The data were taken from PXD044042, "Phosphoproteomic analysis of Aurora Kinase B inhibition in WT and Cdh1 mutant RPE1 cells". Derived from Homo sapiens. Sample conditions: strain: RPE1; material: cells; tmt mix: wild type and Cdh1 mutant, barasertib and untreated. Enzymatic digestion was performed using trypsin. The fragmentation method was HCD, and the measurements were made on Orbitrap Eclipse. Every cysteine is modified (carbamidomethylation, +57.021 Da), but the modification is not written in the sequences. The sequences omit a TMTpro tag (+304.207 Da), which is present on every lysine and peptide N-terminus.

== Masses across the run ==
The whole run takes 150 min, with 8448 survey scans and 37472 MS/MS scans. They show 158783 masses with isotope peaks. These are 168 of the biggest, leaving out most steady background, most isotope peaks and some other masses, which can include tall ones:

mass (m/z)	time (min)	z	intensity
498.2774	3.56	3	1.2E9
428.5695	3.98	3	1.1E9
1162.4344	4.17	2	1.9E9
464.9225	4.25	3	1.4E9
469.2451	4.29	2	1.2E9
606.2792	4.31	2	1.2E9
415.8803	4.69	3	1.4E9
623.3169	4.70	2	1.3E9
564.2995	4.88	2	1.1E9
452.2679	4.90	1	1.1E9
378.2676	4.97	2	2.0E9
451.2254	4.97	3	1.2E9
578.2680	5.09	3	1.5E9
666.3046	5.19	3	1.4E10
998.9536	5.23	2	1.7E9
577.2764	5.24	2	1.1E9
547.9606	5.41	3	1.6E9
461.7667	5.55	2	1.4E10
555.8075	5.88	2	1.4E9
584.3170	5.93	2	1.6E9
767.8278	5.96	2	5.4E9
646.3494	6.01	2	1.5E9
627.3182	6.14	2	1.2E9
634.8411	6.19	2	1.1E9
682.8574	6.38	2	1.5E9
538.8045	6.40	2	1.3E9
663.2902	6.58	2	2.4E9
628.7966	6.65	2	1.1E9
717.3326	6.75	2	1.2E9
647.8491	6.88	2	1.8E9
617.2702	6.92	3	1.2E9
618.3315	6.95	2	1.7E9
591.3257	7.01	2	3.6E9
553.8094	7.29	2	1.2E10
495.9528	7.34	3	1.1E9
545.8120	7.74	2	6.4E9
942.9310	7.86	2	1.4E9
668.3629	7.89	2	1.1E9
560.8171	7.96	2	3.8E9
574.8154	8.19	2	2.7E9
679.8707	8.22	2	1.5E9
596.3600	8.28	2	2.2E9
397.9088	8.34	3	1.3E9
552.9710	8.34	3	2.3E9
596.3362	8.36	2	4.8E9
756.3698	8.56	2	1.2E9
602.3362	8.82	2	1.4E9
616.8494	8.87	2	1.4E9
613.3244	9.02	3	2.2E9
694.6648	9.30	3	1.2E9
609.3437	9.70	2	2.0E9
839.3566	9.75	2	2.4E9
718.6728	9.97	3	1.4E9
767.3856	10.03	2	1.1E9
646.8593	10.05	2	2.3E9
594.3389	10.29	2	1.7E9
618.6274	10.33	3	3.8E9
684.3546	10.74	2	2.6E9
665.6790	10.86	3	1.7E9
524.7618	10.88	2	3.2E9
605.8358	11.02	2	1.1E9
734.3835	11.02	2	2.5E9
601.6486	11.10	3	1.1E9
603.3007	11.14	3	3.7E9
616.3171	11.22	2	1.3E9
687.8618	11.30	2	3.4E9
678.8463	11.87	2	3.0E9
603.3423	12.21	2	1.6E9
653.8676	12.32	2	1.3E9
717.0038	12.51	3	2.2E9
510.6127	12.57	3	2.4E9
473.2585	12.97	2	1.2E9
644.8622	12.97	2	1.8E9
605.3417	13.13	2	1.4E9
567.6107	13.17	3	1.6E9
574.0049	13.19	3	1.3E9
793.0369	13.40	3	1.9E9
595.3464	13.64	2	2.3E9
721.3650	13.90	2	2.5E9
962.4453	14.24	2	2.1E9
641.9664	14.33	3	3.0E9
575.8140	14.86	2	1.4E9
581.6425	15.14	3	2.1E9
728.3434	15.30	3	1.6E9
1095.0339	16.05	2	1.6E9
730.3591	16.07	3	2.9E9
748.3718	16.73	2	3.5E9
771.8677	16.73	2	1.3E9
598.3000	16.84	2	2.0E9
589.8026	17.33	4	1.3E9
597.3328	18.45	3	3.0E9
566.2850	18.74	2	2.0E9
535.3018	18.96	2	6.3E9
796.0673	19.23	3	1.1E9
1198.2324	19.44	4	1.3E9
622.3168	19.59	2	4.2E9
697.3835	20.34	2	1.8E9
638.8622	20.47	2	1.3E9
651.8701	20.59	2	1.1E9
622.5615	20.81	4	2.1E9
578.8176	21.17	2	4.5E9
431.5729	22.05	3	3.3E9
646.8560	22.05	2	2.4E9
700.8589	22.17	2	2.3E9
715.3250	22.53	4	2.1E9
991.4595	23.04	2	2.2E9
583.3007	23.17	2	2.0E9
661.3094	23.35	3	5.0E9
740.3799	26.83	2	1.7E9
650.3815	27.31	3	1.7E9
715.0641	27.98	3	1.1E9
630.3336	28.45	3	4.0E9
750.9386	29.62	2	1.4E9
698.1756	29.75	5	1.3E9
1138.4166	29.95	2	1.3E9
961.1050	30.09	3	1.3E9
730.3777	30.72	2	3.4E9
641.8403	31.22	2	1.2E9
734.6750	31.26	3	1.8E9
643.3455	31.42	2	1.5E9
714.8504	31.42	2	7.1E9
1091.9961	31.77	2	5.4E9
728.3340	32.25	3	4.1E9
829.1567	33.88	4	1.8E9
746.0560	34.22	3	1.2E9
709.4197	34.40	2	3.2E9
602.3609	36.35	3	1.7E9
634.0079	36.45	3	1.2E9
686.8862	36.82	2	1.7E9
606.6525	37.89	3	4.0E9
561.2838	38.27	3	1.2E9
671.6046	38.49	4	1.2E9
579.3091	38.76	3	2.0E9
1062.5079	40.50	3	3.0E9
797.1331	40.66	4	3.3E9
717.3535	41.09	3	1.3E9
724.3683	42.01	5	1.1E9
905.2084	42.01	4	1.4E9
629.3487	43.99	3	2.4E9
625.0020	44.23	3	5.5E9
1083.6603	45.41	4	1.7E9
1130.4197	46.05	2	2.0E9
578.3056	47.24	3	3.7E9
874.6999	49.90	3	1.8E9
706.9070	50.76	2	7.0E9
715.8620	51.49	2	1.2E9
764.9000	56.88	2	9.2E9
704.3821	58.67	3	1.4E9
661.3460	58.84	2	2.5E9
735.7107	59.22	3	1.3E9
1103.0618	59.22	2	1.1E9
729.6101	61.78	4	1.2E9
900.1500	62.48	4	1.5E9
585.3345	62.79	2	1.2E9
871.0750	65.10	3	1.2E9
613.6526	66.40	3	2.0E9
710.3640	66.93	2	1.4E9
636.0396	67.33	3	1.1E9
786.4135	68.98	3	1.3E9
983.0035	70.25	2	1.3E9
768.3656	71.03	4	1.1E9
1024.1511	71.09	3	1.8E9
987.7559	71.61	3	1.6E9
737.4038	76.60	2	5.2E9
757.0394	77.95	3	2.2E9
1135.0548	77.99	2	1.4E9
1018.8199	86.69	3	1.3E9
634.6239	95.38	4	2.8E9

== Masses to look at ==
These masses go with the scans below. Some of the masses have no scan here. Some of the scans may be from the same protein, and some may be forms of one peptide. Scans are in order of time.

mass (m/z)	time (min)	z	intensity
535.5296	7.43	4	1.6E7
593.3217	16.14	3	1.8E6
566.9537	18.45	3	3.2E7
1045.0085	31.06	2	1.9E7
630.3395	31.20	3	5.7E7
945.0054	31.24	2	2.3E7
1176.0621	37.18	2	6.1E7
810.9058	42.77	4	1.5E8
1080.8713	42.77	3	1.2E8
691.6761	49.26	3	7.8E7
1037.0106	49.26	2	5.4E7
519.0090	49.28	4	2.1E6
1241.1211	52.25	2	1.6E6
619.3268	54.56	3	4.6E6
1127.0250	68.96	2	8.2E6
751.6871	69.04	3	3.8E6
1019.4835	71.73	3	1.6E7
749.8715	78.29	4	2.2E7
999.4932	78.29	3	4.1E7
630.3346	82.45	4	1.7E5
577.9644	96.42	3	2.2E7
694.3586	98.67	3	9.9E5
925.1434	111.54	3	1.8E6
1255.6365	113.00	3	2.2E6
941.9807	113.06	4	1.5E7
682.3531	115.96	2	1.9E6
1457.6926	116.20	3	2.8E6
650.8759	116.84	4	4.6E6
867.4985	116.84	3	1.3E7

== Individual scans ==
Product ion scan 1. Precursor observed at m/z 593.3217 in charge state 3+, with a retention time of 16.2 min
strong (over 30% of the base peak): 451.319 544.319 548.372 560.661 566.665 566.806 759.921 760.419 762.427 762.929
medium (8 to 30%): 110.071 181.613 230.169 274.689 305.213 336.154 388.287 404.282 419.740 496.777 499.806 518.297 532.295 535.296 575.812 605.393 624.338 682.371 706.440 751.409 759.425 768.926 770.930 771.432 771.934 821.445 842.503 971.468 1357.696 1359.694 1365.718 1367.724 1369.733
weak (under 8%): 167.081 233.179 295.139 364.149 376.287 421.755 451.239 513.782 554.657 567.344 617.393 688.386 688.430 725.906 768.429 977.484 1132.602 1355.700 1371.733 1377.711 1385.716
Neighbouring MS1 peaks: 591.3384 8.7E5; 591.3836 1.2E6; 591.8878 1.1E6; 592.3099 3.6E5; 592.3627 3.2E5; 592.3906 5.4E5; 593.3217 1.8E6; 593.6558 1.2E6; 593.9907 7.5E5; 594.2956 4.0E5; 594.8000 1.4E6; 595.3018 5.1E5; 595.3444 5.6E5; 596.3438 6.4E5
Fragment assignments: 451.32 is y(1), 548.37 is y(2), 274.69 is y(2)^2+, 404.28 is b(1), 567.34 is b(2), 682.37 is b(3), 419.74 is b(4)^2+, 496.78 is b(6)^2+, 532.30 is b(7)^2+, 617.39 is y(3)-H3PO4, 688.43 is y(4)-H3PO4, 842.50 is y(6)-H3PO4, 421.76 is y(6)-H3PO4^2+, 499.81 is y(7)-H3PO4^2+, 821.45 is b(4)-NH3, 1132.60 is b(8)-H3PO4, 566.81 is b(8)-H3PO4^2+, 376.29 is a(1), 560.66 is parent-H3PO4^3+, 305.21 is whole tag
Rank 1: VYDRPGAS(ph)PK, very strong, 99%

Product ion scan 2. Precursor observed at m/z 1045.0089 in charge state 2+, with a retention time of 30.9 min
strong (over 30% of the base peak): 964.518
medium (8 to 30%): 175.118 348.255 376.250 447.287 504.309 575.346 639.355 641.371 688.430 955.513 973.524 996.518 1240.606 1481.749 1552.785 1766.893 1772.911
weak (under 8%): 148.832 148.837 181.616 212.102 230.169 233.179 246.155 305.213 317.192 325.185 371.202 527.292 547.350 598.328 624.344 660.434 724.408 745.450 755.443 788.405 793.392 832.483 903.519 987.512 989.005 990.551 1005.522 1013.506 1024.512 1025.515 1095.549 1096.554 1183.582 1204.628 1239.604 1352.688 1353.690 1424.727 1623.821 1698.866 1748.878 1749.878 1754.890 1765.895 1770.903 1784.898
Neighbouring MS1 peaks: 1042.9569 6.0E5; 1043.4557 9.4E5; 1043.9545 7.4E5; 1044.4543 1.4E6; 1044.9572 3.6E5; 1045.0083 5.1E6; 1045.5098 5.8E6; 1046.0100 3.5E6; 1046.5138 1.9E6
Fragment assignments: 175.12 is y(1), 246.16 is y(2), 317.19 is y(3), 641.37 is y(6), 788.41 is y(7), 376.25 is b(1), 447.29 is b(2), 504.31 is b(3), 575.35 is b(4), 688.43 is b(5), 745.45 is b(6), 832.48 is b(7), 903.52 is b(8), 990.55 is b(9), 527.29 is y(5)-NH3, 624.34 is y(6)-NH3, 724.41 is y(7)-CH4SO, 348.26 is a(1), 547.35 is a(4), 660.43 is a(5), 325.19 is internal-PNL, 305.21 is whole tag
Rank 1: AAGALGSASS(ph)GSM(ox)PNLAAR, weak, 55% / AAGALGSASSGS(ph)M(ox)PNLAAR, weak, 40%
Same sequence; the site is what is uncertain.

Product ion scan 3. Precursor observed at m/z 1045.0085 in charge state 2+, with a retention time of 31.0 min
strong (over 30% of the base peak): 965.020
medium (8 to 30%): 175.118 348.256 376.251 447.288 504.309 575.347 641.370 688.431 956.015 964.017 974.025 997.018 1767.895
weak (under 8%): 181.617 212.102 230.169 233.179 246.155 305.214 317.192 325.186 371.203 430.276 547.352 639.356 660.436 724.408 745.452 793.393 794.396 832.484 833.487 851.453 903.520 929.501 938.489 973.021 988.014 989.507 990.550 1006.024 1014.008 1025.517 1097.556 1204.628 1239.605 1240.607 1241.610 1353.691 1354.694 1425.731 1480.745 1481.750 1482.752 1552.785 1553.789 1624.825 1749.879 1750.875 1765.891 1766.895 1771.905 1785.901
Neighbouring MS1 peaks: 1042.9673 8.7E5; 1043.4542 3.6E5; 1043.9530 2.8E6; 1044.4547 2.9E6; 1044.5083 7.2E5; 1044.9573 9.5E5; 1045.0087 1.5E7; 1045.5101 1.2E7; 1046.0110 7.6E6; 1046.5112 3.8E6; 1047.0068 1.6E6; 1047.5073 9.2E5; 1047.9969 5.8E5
Fragment assignments: 175.12 is y(1), 246.16 is y(2), 317.19 is y(3), 430.28 is y(4), 641.37 is y(6), 376.25 is b(1), 447.29 is b(2), 504.31 is b(3), 575.35 is b(4), 688.43 is b(5), 745.45 is b(6), 832.48 is b(7), 903.52 is b(8), 990.55 is b(9), 724.41 is y(7)-CH4SO, 348.26 is a(1), 547.35 is a(4), 660.44 is a(5), 325.19 is internal-PNL, 305.21 is whole tag, 833.49 is b(7) 13C
Rank 1: AAGALGSASS(ph)GSM(ox)PNLAAR, weak, 50% / AAGALGSASSGS(ph)M(ox)PNLAAR, weak, 40%
Same sequence; the site is what is uncertain.

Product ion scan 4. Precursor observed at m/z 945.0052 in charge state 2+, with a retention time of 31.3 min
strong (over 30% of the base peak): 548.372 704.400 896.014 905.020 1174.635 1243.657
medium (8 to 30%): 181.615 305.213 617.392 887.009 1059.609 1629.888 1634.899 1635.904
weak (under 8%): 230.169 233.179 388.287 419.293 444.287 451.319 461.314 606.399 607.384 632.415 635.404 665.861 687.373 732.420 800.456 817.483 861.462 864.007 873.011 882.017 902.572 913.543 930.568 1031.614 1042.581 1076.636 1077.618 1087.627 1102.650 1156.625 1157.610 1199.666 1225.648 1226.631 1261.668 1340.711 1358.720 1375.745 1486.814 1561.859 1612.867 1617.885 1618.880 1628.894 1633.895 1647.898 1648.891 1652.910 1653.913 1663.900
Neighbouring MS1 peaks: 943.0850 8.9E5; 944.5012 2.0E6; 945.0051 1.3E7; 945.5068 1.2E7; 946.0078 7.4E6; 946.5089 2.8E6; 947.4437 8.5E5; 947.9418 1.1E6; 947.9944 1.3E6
Fragment assignments: 451.32 is y(1), 548.37 is y(2), 461.31 is b(1), 704.40 is b(4), 817.48 is b(5), 930.57 is b(6), 1059.61 is b(7), 1174.64 is b(8), 617.39 is y(3)-H3PO4, 732.42 is y(4)-H3PO4, 861.46 is y(5)-H3PO4, 1087.63 is y(7)-H3PO4, 665.86 is y(10)-H3PO4^2+, 687.37 is b(4)-NH3, 800.46 is b(5)-NH3, 913.54 is b(6)-NH3, 1042.58 is b(7)-NH3, 1156.63 is b(8)-H2O, 1157.61 is b(8)-NH3, 1243.66 is b(9)-H3PO4, 1340.71 is b(10)-H3PO4, 902.57 is a(6), 1031.61 is a(7), 896.01 is parent-H3PO4^2+, 305.21 is whole tag
Rank 1: RAGDLLEDS(ph)PK, very strong, 99%

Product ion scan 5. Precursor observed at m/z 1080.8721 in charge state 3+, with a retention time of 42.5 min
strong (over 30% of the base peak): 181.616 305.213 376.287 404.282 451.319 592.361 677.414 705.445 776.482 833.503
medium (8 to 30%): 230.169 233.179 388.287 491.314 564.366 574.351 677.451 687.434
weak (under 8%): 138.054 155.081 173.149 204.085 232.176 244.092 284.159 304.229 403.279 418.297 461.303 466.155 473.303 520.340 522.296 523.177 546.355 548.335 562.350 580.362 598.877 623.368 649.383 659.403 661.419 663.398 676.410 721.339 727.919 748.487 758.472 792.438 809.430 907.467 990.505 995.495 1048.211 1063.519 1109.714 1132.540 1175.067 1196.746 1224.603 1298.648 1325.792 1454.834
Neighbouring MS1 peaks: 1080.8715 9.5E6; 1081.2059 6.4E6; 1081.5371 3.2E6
Fragment assignments: 451.32 is y(1), 580.36 is y(2), 677.41 is y(3), 1109.71 is y(4), 1196.75 is y(5), 598.88 is y(5)^2+, 1325.79 is y(6), 663.40 is y(6)^2+, 1454.83 is y(7), 727.92 is y(7)^2+, 792.44 is y(8)^2+, 404.28 is b(1), 491.31 is b(2), 592.36 is b(3), 705.45 is b(4), 776.48 is b(5), 833.50 is b(6), 562.35 is y(2)-H2O, 659.40 is y(3)-H2O, 546.36 is y(4)-H2O^2+, 1063.52 is y(13)-H3PO4^2+, 473.30 is b(2)-H2O, 574.35 is b(3)-H2O, 687.43 is b(4)-H2O, 758.47 is b(5)-H2O, 376.29 is a(1), 564.37 is a(3), 677.45 is a(4), 748.49 is a(5), 1048.21 is parent-H3PO4^3+, 155.08 is internal-GP, 244.09 is internal-EN, 520.34 is internal-SK, 649.38 is internal-ESK, 305.21 is whole tag
Rank 1: VSTLAGPSS(ph)DDENEEESKPEK, moderate, 80% / VSTLAGPS(ph)SDDENEEESKPEK, very weak, 15%
Same sequence; the site is what is uncertain.

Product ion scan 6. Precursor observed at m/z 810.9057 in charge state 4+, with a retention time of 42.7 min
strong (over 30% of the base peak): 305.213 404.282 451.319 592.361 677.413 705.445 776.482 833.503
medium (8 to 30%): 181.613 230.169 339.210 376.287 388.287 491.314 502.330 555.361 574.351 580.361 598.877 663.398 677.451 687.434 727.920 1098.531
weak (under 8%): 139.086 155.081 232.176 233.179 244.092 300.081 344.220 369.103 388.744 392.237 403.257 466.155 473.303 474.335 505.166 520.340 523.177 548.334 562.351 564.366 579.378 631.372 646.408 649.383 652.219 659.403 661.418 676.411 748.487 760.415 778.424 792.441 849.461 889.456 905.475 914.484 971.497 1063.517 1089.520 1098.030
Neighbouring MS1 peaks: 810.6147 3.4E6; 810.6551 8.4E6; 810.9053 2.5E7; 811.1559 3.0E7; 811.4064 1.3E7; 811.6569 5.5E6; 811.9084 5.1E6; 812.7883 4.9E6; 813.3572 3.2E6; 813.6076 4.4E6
Fragment assignments: 451.32 is y(1), 580.36 is y(2), 677.41 is y(3), 339.21 is y(3)^2+, 555.36 is y(4)^2+, 598.88 is y(5)^2+, 663.40 is y(6)^2+, 727.92 is y(7)^2+, 792.44 is y(8)^2+, 849.46 is y(9)^2+, 971.50 is y(11)^2+, 404.28 is b(1), 491.31 is b(2), 592.36 is b(3), 705.45 is b(4), 776.48 is b(5), 833.50 is b(6), 562.35 is y(2)-H2O, 659.40 is y(3)-H2O, 905.48 is y(10)-NH3^2+, 1063.52 is y(13)-H3PO4^2+, 473.30 is b(2)-H2O, 574.35 is b(3)-H2O, 687.43 is b(4)-H2O, 376.29 is a(1), 564.37 is a(3), 677.45 is a(4), 748.49 is a(5), 155.08 is internal-GP, 244.09 is internal-EN, 502.33 is internal-SK-H2O, 520.34 is internal-SK, 631.37 is internal-ESK-H2O, 649.38 is internal-ESK, 778.42 is internal-EESK, 305.21 is whole tag
Rank 1: VSTLAGPSS(ph)DDENEEESKPEK, moderate, 70% / VSTLAGPS(ph)SDDENEEESKPEK, very weak, 25%
Same sequence; the site is what is uncertain.

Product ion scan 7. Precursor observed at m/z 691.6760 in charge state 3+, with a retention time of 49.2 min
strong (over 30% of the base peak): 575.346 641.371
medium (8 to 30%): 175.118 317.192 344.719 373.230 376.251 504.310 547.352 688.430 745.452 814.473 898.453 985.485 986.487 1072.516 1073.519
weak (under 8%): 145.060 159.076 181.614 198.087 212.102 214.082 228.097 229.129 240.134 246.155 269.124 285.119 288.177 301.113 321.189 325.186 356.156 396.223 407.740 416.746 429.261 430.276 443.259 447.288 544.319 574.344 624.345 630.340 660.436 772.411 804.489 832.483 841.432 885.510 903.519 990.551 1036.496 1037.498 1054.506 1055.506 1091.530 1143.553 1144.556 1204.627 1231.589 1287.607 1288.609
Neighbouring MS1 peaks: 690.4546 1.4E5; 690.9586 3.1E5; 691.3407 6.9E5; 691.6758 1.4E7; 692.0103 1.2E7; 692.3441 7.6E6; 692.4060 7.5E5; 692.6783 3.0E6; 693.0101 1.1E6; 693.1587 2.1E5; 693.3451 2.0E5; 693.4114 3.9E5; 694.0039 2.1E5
Fragment assignments: 175.12 is y(1), 246.16 is y(2), 317.19 is y(3), 430.28 is y(4), 544.32 is y(5), 641.37 is y(6), 321.19 is y(6)^2+, 772.41 is y(7), 376.25 is b(1), 447.29 is b(2), 504.31 is b(3), 575.35 is b(4), 688.43 is b(5), 745.45 is b(6), 832.48 is b(7), 903.52 is b(8), 990.55 is b(9), 229.13 is y(2)-NH3, 624.35 is y(6)-NH3, 841.43 is y(8)-H3PO4, 898.45 is y(9)-H3PO4, 985.49 is y(10)-H3PO4, 1072.52 is y(11)-H3PO4, 1143.55 is y(12)-H3PO4, 1287.61 is y(14)-H3PO4, 814.47 is b(7)-H2O, 885.51 is b(8)-H2O, 547.35 is a(4), 660.44 is a(5), 804.49 is a(7), 145.06 is internal-GS, 159.08 is internal-SA, 212.10 is internal-PN, 325.19 is internal-PNL, 396.22 is internal-PNLA, 986.49 is y(10)-H3PO4 13C, 1073.52 is y(11)-H3PO4 13C
Rank 1: AAGALGSASSGS(ph)MPNLAAR, very strong, 98%

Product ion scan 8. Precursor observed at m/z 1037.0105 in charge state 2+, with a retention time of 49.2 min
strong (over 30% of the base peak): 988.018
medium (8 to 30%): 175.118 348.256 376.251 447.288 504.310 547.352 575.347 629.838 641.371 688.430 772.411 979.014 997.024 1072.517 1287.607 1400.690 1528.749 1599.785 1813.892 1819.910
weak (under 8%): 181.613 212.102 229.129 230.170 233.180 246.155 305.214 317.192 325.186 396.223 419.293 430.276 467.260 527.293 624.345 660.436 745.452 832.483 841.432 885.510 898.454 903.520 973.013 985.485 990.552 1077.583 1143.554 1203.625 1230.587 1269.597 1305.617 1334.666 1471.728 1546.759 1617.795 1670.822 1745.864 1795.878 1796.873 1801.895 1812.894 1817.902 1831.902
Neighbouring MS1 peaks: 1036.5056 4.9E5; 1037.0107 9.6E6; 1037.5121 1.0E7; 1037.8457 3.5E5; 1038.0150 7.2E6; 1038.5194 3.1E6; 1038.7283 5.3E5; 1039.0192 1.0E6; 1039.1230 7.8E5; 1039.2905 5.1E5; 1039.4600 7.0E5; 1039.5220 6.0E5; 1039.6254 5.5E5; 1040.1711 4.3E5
The same neutral mass as scan 7, at another charge and at about the same time. Recurring here: scan 7's b(8), b(9), y(1), y(2), y(3), y(4), y(6) and y(7).
Fragment assignments: 175.12 is y(1), 246.16 is y(2), 317.19 is y(3), 430.28 is y(4), 641.37 is y(6), 772.41 is y(7), 376.25 is b(1), 447.29 is b(2), 504.31 is b(3), 575.35 is b(4), 688.43 is b(5), 745.45 is b(6), 832.48 is b(7), 903.52 is b(8), 990.55 is b(9), 1077.58 is b(10), 229.13 is y(2)-NH3, 527.29 is y(5)-NH3, 624.35 is y(6)-NH3, 841.43 is y(8)-H3PO4, 898.45 is y(9)-H3PO4, 985.49 is y(10)-H3PO4, 1072.52 is y(11)-H3PO4, 1143.55 is y(12)-H3PO4, 1230.59 is y(13)-H3PO4, 1287.61 is y(14)-H3PO4, 1400.69 is y(15)-H3PO4, 1471.73 is y(16)-H3PO4, 1528.75 is y(17)-H3PO4, 1599.79 is y(18)-H3PO4, 885.51 is b(8)-H2O, 1203.63 is b(12)-H3PO4, 1334.67 is b(13)-H3PO4, 348.26 is a(1), 419.29 is a(2), 547.35 is a(4), 660.44 is a(5), 988.02 is parent-H3PO4^2+, 212.10 is internal-PN, 325.19 is internal-PNL, 396.22 is internal-PNLA, 467.26 is internal-PNLAA, 305.21 is whole tag
Rank 1: AAGALGSASSGS(ph)MPNLAAR, very strong, 99%

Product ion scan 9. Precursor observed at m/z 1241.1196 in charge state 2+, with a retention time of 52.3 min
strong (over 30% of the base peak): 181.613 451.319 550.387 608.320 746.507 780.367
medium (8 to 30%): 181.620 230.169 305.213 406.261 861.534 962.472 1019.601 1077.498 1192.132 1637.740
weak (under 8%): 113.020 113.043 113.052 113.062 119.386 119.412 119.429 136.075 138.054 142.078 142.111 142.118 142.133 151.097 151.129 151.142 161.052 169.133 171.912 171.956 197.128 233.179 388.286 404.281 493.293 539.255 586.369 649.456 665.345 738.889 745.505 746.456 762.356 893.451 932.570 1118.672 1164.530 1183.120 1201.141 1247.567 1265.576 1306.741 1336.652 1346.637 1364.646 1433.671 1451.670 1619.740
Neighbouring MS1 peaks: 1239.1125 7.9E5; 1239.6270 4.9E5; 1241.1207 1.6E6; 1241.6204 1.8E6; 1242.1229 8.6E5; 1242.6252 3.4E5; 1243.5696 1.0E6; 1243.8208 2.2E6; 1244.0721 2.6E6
Fragment assignments: 451.32 is y(1), 550.39 is y(2), 649.46 is y(3), 746.51 is y(4), 861.53 is y(5), 932.57 is y(6), 1019.60 is y(7), 1118.67 is y(8), 1306.74 is y(10), 406.26 is b(1), 493.29 is b(2), 608.32 is b(3), 665.35 is b(4), 780.37 is b(5), 893.45 is b(6), 762.36 is b(5)-H2O, 962.47 is b(7)-H3PO4, 1077.50 is b(8)-H3PO4, 1164.53 is b(9)-H3PO4, 1265.58 is b(10)-H3PO4, 1364.65 is b(11)-H3PO4, 1451.67 is b(12)-H3PO4, 1637.74 is b(14)-H3PO4, 1192.13 is parent-H3PO4^2+, 169.13 is internal-PV-CO, 197.13 is internal-PV, 305.21 is whole tag
Rank 1: TSN(deam)GDLS(ph)DSTVSADPVVK, strong, 90%

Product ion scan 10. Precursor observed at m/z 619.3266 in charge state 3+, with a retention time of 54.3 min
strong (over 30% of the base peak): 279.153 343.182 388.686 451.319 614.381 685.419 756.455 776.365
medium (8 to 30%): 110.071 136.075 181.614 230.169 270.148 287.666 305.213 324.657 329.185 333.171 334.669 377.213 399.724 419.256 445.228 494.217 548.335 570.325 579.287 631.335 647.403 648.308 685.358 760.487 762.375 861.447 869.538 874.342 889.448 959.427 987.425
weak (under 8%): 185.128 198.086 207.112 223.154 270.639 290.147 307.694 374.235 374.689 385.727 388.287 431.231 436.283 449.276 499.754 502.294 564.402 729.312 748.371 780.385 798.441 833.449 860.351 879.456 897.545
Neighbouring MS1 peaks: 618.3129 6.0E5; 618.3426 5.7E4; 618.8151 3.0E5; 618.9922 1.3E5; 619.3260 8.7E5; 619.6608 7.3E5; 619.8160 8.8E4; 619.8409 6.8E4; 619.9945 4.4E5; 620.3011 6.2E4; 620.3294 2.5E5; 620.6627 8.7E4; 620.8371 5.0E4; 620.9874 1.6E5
Fragment assignments: 451.32 is y(1), 614.38 is y(2), 307.69 is y(2)^2+, 685.42 is y(3), 756.46 is y(4), 869.54 is y(5), 419.26 is b(1), 579.29 is b(2), 874.34 is b(4), 987.43 is b(5), 648.31 is b(3)-H3PO4, 776.37 is b(4)-H3PO4, 889.45 is b(5)-H3PO4, 959.43 is a(5), 185.13 is internal-IA, 136.08 is imm(Y), 305.21 is whole tag
Rank 1: NCS(ph)QLIAAYK, very strong, 99%

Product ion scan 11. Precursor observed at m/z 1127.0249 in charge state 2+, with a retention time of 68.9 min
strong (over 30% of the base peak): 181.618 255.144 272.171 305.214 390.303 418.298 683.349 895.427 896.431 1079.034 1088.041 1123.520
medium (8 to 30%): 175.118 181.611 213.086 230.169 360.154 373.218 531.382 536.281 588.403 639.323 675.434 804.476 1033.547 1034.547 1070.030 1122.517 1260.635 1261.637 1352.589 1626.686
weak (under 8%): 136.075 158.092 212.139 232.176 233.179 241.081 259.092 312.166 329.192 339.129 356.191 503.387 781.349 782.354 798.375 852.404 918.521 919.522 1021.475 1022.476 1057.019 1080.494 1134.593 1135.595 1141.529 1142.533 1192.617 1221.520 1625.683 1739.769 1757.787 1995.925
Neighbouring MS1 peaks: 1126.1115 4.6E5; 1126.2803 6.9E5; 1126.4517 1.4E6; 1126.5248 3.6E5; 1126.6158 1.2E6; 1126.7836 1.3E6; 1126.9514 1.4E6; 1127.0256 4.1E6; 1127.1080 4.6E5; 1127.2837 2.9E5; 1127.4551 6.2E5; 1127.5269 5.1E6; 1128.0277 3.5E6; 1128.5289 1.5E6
Fragment assignments: 175.12 is y(1), 272.17 is y(2), 373.22 is y(3), 536.28 is y(4), 683.35 is y(5), 798.38 is y(6), 895.43 is y(7), 418.30 is b(1), 531.38 is b(2), 588.40 is b(3), 675.43 is b(4), 804.48 is b(5), 918.52 is b(6), 1033.55 is b(7), 1134.59 is b(8), 158.09 is y(1)-NH3, 255.14 is y(2)-NH3, 356.19 is y(3)-NH3, 781.35 is y(6)-NH3, 1021.48 is y(9)-H3PO4, 1122.52 is y(10)-H3PO4, 1260.64 is b(10)-H3PO4, 390.30 is a(1), 503.39 is a(2), 213.09 is internal-PD, 360.15 is internal-PDF, 136.08 is imm(Y), 305.21 is whole tag, 919.52 is b(6) 13C, 1022.48 is y(9)-H3PO4 13C, 1034.55 is b(7) 13C, 1135.60 is b(8) 13C, 1261.64 is b(10)-H3PO4 13C
Rank 1: LLGSENDTGS(ph)PDFYTPR, very strong, 99%

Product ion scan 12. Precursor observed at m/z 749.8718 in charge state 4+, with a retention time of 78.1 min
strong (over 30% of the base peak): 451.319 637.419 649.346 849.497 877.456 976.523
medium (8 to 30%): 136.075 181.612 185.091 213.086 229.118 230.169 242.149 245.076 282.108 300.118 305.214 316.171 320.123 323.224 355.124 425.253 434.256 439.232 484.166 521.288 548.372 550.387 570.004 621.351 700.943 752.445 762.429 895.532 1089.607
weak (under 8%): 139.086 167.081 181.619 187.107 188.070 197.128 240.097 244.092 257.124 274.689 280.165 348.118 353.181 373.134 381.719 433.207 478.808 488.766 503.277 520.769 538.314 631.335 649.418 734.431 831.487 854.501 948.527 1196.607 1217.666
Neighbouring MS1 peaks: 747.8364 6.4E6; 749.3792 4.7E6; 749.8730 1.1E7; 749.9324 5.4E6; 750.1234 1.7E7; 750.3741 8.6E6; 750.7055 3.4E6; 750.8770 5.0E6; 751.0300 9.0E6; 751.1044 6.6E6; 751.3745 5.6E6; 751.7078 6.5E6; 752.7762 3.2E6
Fragment assignments: 451.32 is y(1), 550.39 is y(2), 637.42 is y(3), 752.45 is y(4), 849.50 is y(5), 425.25 is y(5)^2+, 434.26 is b(1), 521.29 is b(2), 649.35 is b(3), 762.43 is b(4), 877.46 is b(5), 976.52 is b(6), 1089.61 is b(7), 1217.67 is b(8), 734.43 is y(4)-H2O, 831.49 is y(5)-H2O, 1196.61 is y(8)-H3PO4, 503.28 is b(2)-H2O, 631.34 is b(3)-H2O, 621.35 is a(3), 948.53 is a(6), 185.09 is internal-PD-CO, 187.11 is internal-SV, 213.09 is internal-PD, 229.12 is internal-ID, 242.15 is internal-QI, 244.09 is internal-QD, 245.08 is internal-DE, 257.12 is internal-QQ, 282.11 is internal-PDS-H2O, 300.12 is internal-PDS, 355.12 is internal-QDE-H2O, 373.13 is internal-QDE, 136.08 is imm(Y), 305.21 is whole tag
Rank 1: ESQIDVLQQDELDS(ph)YPDSVK, very strong, 98%

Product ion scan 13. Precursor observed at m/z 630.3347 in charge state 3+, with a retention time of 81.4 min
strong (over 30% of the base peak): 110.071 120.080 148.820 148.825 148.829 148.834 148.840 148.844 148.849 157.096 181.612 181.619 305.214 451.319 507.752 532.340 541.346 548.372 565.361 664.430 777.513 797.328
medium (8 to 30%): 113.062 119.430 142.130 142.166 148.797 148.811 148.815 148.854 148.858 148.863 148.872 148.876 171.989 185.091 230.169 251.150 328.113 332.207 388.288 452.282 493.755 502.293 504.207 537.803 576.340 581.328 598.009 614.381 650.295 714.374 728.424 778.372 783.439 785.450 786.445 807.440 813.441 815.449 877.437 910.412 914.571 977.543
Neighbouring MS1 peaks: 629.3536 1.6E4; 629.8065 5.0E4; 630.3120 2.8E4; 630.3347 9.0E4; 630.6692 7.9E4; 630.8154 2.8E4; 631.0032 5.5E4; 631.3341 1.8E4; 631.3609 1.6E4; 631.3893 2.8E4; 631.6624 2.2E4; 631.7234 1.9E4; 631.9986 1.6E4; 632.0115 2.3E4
Fragment assignments: no ion series assigned
Rank 1: unidentified

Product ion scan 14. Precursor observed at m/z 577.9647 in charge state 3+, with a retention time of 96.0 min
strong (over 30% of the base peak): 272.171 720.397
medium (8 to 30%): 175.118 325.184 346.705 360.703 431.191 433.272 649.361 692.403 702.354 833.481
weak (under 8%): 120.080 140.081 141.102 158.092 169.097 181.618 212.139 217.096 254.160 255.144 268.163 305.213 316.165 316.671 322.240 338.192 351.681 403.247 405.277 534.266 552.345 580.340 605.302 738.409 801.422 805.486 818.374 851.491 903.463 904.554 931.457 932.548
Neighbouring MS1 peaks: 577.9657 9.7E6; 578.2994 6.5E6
Fragment assignments: 175.12 is y(1), 272.17 is y(2), 534.27 is y(4), 605.30 is y(5), 702.35 is y(6), 351.68 is y(6)^2+, 801.42 is y(7), 433.27 is b(1), 580.34 is b(2), 818.37 is b(4), 931.46 is b(5), 158.09 is y(1)-NH3, 254.16 is y(2)-H2O, 255.14 is y(2)-NH3, 649.36 is b(3)-H3PO4, 720.40 is b(4)-H3PO4, 833.48 is b(5)-H3PO4, 932.55 is b(6)-H3PO4, 405.28 is a(1), 552.35 is a(2), 903.46 is a(5), 141.10 is internal-PA-CO, 169.10 is internal-PA, 268.16 is internal-VPA, 316.17 is internal-PAF, 431.19 is internal-PAFD, 120.08 is imm(F), 305.21 is whole tag
Rank 1: QFS(ph)ALVPAFDPR, very strong, 99%

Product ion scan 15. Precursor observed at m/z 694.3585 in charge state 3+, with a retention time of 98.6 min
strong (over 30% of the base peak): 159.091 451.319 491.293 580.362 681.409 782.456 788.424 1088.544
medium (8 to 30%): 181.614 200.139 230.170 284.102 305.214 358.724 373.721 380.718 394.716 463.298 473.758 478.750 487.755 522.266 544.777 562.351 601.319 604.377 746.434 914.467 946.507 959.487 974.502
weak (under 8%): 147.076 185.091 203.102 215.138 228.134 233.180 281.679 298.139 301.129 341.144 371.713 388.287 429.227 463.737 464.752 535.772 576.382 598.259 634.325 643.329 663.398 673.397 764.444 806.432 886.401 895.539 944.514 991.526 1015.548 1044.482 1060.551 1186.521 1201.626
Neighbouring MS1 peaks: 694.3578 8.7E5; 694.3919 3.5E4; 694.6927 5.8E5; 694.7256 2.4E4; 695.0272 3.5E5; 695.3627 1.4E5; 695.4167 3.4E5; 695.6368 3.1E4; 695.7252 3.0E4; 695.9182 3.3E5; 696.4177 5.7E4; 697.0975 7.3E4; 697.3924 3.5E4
Fragment assignments: 451.32 is y(1), 580.36 is y(2), 681.41 is y(3), 782.46 is y(4), 895.54 is y(5), 491.29 is b(1), 604.38 is b(2), 886.40 is b(4), 1186.52 is b(6), 562.35 is y(2)-H2O, 281.68 is y(2)-H2O^2+, 663.40 is y(3)-H2O, 764.44 is y(4)-H2O, 673.40 is b(3)-H3PO4, 788.42 is b(4)-H3PO4, 974.50 is b(5)-H3PO4, 1088.54 is b(6)-H3PO4, 1201.63 is b(7)-H3PO4, 463.30 is a(1), 576.38 is a(2), 185.09 is internal-TT-H2O, 200.14 is internal-NL-CO, 203.10 is internal-TT, 215.14 is internal-LT, 228.13 is internal-NL, 301.13 is internal-WN, 159.09 is imm(W), 305.21 is whole tag
Rank 1: WIS(ph)DWNLTTEK, very strong, 99%

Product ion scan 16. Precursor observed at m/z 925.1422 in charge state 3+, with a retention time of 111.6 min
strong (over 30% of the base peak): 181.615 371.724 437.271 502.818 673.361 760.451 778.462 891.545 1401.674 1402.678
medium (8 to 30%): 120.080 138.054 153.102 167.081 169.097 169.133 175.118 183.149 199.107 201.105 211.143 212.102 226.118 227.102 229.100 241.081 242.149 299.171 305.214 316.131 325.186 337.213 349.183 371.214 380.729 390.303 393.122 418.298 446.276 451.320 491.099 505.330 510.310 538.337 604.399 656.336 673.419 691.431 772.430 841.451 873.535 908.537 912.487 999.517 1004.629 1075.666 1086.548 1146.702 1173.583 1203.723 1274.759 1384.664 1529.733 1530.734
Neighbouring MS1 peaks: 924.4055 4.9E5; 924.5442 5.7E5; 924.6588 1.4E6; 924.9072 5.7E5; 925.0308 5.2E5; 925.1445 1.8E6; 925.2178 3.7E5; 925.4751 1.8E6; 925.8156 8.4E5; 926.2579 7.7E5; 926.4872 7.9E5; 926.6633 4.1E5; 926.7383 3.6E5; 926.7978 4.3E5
Fragment assignments: 175.12 is y(1), 349.18 is y(3), 673.36 is y(6), 772.43 is y(7), 418.30 is b(1), 505.33 is b(2), 604.40 is b(3), 691.43 is b(4), 778.46 is b(5), 891.55 is b(6), 1004.63 is b(7), 1075.67 is b(8), 1146.70 is b(9), 1203.72 is b(10), 1274.76 is b(11), 656.34 is y(6)-NH3, 841.45 is y(8)-H3PO4, 912.49 is y(9)-H3PO4, 999.52 is y(10)-H3PO4, 1086.55 is y(11)-H3PO4, 1173.58 is y(12)-H3PO4, 1401.67 is y(14)-H3PO4, 1529.73 is y(16)-H3PO4, 673.42 is b(4)-H2O, 760.45 is b(5)-H2O, 873.54 is b(6)-H2O, 390.30 is a(1), 169.10 is internal-AP, 201.11 is internal-PM-CO, 212.10 is internal-PN, 226.12 is internal-GAP, 229.10 is internal-PM, 316.13 is internal-PMS, 325.19 is internal-PNL, 305.21 is whole tag, 1402.68 is y(14)-H3PO4 13C, 1530.73 is y(16)-H3PO4 13C
Rank 1: LSVSSLLAAGAPMSSSAS(ph)VPNLSSR, very strong, 98%

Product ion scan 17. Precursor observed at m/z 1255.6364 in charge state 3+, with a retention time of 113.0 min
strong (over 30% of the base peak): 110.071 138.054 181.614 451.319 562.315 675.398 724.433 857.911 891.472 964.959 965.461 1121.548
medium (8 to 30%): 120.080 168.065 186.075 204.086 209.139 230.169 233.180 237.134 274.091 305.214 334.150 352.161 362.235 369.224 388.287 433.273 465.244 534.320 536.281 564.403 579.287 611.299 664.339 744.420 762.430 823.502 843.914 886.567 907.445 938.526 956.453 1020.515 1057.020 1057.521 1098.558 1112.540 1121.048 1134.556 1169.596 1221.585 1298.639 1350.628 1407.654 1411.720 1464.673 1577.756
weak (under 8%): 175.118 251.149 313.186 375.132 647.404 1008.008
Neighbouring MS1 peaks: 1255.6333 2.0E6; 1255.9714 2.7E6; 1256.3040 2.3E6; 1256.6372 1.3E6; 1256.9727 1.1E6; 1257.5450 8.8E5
Fragment assignments: 451.32 is y(1), 564.40 is y(2), 724.43 is y(3), 823.50 is y(4), 938.53 is y(5), 1098.56 is y(6), 1169.60 is y(7), 1298.64 is y(8), 1411.72 is y(9), 362.24 is b(1), 433.27 is b(2), 562.32 is b(3), 675.40 is b(4), 762.43 is b(5), 891.47 is b(6), 1020.52 is b(7), 1134.56 is b(8), 1221.59 is b(9), 1350.63 is b(10), 1407.65 is b(11), 1464.67 is b(12), 1577.76 is b(13), 857.91 is b(14)^2+, 907.45 is b(15)^2+, 964.96 is b(16)^2+, 1057.02 is b(18)^2+, 1121.05 is b(19)^2+, 744.42 is b(5)-H2O, 956.45 is b(16)-NH3^2+, 1112.54 is b(19)-NH3^2+, 534.32 is a(3), 647.40 is a(4), 209.14 is internal-HV-CO, 237.13 is internal-HV, 251.15 is internal-LH, 313.19 is internal-LAQ, 352.16 is internal-HVD, 375.13 is internal-CDV, 465.24 is internal-LHVD, 110.07 is imm(H), 305.21 is whole tag, 965.46 is b(16)^2+ 13C, 1057.52 is b(18)^2+ 13C, 1121.55 is b(19)^2+ 13C
Rank 1: GAEISEENSEGGLHVDLAQIIEACDVCLK, very strong, 99%

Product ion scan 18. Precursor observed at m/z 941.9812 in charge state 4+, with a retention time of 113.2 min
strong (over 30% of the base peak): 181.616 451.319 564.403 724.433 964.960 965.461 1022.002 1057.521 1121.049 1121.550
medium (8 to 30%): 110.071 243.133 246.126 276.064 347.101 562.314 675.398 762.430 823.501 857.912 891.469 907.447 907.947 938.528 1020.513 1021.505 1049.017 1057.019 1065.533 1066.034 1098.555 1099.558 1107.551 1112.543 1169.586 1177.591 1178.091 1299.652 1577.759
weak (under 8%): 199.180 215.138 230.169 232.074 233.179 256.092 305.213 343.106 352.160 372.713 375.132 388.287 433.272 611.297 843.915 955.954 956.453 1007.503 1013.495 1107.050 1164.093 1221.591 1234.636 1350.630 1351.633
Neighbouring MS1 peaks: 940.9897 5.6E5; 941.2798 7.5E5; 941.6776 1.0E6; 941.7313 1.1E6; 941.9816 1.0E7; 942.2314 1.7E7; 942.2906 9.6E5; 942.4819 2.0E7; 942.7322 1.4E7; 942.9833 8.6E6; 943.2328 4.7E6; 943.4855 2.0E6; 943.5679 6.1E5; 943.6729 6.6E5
The same neutral mass as scan 17, at another charge and at about the same time. Recurring here: scan 17's b(19)^2+, y(1), y(2), y(3), y(4), y(5), y(6) and y(7).
Fragment assignments: 451.32 is y(1), 564.40 is y(2), 724.43 is y(3), 823.50 is y(4), 938.53 is y(5), 1098.56 is y(6), 1169.59 is y(7), 433.27 is b(2), 562.31 is b(3), 675.40 is b(4), 762.43 is b(5), 891.47 is b(6), 1020.51 is b(7), 1221.59 is b(9), 1350.63 is b(10), 1577.76 is b(13), 857.91 is b(14)^2+, 907.45 is b(15)^2+, 964.96 is b(16)^2+, 1021.51 is b(17)^2+, 1057.02 is b(18)^2+, 1121.05 is b(19)^2+, 1177.59 is b(20)^2+, 955.95 is b(16)-H2O^2+, 956.45 is b(16)-NH3^2+, 1112.54 is b(19)-NH3^2+, 215.14 is internal-EI-CO, 232.07 is internal-AC, 243.13 is internal-EI, 276.06 is internal-CD, 347.10 is internal-ACD, 352.16 is internal-HVD, 375.13 is internal-CDV, 110.07 is imm(H), 305.21 is whole tag, 907.95 is b(15)^2+ 13C, 965.46 is b(16)^2+ 13C, 1022.00 is b(17)^2+ 13C, 1099.56 is y(6) 13C, 1121.55 is b(19)^2+ 13C, 1178.09 is b(20)^2+ 13C, 1351.63 is b(10) 13C
Rank 1: GAEISEENSEGGLHVDLAQIIEACDVCLK, very strong, 99%

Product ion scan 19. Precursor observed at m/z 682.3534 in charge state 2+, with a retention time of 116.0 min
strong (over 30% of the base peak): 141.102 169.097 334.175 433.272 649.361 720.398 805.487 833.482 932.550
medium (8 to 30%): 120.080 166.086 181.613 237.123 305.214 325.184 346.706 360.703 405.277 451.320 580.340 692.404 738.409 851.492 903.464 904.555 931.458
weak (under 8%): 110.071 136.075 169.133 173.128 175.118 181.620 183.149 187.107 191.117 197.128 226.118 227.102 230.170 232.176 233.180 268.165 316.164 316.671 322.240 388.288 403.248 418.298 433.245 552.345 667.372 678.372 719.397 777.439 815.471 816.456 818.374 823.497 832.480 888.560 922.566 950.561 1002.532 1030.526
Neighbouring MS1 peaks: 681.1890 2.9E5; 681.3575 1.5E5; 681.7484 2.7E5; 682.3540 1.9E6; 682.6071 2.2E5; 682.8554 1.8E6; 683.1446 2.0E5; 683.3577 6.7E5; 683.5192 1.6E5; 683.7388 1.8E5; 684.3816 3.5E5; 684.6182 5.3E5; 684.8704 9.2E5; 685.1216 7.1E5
Compared with scan 14, this peptide measures about 368.18 Da lighter. Shared peaks include scan 14's b(1), b(2), b(4) and b(5). Shifted by that mass: scan 14's y(4) to 166.09 (y(1) here), y(5) to 237.12 (y(2) here), y(6) to 334.18 (y(3) here), y(7) to 433.25 (y(4) here).
Fragment assignments: 166.09 is y(1), 237.12 is y(2), 334.18 is y(3), 433.25 is y(4), 433.27 is b(1), 580.34 is b(2), 818.37 is b(4), 931.46 is b(5), 1030.53 is b(6), 316.16 is y(3)-H2O, 649.36 is b(3)-H3PO4, 720.40 is b(4)-H3PO4, 833.48 is b(5)-H3PO4, 932.55 is b(6)-H3PO4, 405.28 is a(1), 552.35 is a(2), 903.46 is a(5), 1002.53 is a(6), 141.10 is internal-PA-CO, 169.10 is internal-PA, 169.13 is internal-VP-CO, 197.13 is internal-VP, 268.17 is internal-VPA, 120.08 is imm(F), 305.21 is whole tag
Rank 1: QFS(ph)ALVPAF, very strong, 99%

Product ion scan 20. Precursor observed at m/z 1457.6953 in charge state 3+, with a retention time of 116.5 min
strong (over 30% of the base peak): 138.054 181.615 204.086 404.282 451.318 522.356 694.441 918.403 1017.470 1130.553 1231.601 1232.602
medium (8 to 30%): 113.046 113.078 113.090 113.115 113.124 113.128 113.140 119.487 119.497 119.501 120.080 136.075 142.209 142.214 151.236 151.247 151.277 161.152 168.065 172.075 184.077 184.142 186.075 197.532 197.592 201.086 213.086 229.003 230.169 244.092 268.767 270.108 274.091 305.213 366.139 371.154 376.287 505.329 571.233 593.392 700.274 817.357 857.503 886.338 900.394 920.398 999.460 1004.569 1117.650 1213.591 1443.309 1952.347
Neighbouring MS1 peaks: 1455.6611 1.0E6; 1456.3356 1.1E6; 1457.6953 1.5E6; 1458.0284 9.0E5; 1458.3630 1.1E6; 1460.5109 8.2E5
Fragment assignments: no ion series assigned
Rank 1: no peptide assigned

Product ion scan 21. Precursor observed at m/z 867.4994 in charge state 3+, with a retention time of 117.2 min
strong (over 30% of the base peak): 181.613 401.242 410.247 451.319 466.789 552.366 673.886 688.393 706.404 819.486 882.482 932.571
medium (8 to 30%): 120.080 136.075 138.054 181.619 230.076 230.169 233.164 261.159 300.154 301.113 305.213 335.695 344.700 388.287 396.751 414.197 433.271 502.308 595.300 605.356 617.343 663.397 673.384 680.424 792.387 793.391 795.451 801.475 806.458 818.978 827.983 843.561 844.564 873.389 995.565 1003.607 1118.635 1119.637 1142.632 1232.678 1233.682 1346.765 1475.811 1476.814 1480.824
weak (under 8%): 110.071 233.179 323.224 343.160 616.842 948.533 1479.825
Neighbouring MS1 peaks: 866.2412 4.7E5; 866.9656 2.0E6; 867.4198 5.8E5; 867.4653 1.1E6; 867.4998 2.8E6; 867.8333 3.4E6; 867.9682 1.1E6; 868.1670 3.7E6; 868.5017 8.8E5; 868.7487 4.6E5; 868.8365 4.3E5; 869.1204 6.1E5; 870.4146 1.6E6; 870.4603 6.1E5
Fragment assignments: 451.32 is y(1), 552.37 is y(2), 680.42 is y(3), 795.45 is y(4), 882.48 is y(5), 995.57 is y(6), 1142.63 is y(7), 433.27 is b(1), 605.36 is b(3), 706.40 is b(4), 819.49 is b(5), 932.57 is b(6), 1003.61 is b(7), 1118.64 is b(8), 1232.68 is b(9), 663.40 is y(3)-NH3, 688.39 is b(4)-H2O, 801.48 is b(5)-H2O, 230.08 is internal-DN, 233.16 is internal-IF-CO, 261.16 is internal-IF, 300.15 is internal-IAD, 301.11 is internal-ADN, 343.16 is internal-DNI, 414.20 is internal-IADN, 120.08 is imm(F), 305.21 is whole tag, 1233.68 is b(9) 13C
Rank 1: QATTIIADNIIFLSDQTK, very strong, 99%

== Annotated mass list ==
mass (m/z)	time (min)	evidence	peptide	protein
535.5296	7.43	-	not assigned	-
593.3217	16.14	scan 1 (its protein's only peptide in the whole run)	VYDRPGAS(ph)PK	NUP160 (rests on one peptide)
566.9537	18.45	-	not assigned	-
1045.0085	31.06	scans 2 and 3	AAGALGSASS(ph)GSM(ox)PNLAAR (site uncertain)	FRMD4A
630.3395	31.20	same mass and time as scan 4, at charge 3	RAGDLLEDS(ph)PK	HDGF
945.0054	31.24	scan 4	RAGDLLEDS(ph)PK	HDGF
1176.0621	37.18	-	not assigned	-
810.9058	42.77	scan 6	VSTLAGPSS(ph)DDENEEESKPEK (site uncertain)	HECTD1
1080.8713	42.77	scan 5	VSTLAGPSS(ph)DDENEEESKPEK (site uncertain)	HECTD1
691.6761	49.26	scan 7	AAGALGSASSGS(ph)MPNLAAR	FRMD4A
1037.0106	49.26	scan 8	AAGALGSASSGS(ph)MPNLAAR	FRMD4A
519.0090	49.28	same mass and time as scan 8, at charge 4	AAGALGSASSGS(ph)MPNLAAR	FRMD4A
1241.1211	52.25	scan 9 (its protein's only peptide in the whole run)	TSN(deam)GDLS(ph)DSTVSADPVVK	WASHC4 (rests on one peptide)
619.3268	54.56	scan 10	NCS(ph)QLIAAYK	HECTD1
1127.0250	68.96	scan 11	LLGSENDTGS(ph)PDFYTPR	FRMD4A
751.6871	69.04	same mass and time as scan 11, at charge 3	LLGSENDTGS(ph)PDFYTPR	FRMD4A
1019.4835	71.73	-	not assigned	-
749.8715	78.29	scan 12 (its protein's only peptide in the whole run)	ESQIDVLQQDELDS(ph)YPDSVK	NECTIN3 (rests on one peptide)
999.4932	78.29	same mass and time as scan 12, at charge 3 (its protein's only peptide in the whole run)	ESQIDVLQQDELDS(ph)YPDSVK	NECTIN3 (rests on one peptide)
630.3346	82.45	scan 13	not assigned	-
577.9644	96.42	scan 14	QFS(ph)ALVPAFDPR	HECTD1
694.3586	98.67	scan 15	WIS(ph)DWNLTTEK	EIF3M
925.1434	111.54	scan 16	LSVSSLLAAGAPMSSSAS(ph)VPNLSSR	HECTD1
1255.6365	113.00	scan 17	GAEISEENSEGGLHVDLAQIIEACDVCLK	EIF3M
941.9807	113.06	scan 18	GAEISEENSEGGLHVDLAQIIEACDVCLK	EIF3M
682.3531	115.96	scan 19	QFS(ph)ALVPAF	HECTD1
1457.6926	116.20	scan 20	not assigned	-
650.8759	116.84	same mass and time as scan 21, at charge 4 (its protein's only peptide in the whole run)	QATTIIADNIIFLSDQTK	SSBP1 (rests on one peptide)
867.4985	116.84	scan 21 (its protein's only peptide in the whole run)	QATTIIADNIIFLSDQTK	SSBP1 (rests on one peptide)

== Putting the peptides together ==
- Scans 2, 3, 7, 8 and 11: 2 peptides of FERM domain-containing protein 4A (FRMD4A, Q9P2Q2). These scans cover residues 718-734 and 789-807 of its 1039 residues.
- Scans 5, 6, 10, 14, 16 and 19: 5 peptides of E3 ubiquitin-protein ligase HECTD1 (HECTD1, Q9ULT8). These scans cover residues 624-644, 1516-1540, 1770-1781 and 1943-1952 of its 2610 residues.
- Scans 15, 17 and 18: 2 peptides of Eukaryotic translation initiation factor 3 subunit M (EIF3M, Q7L2H7). These scans cover residues 26-54 and 150-160 of its 374 residues.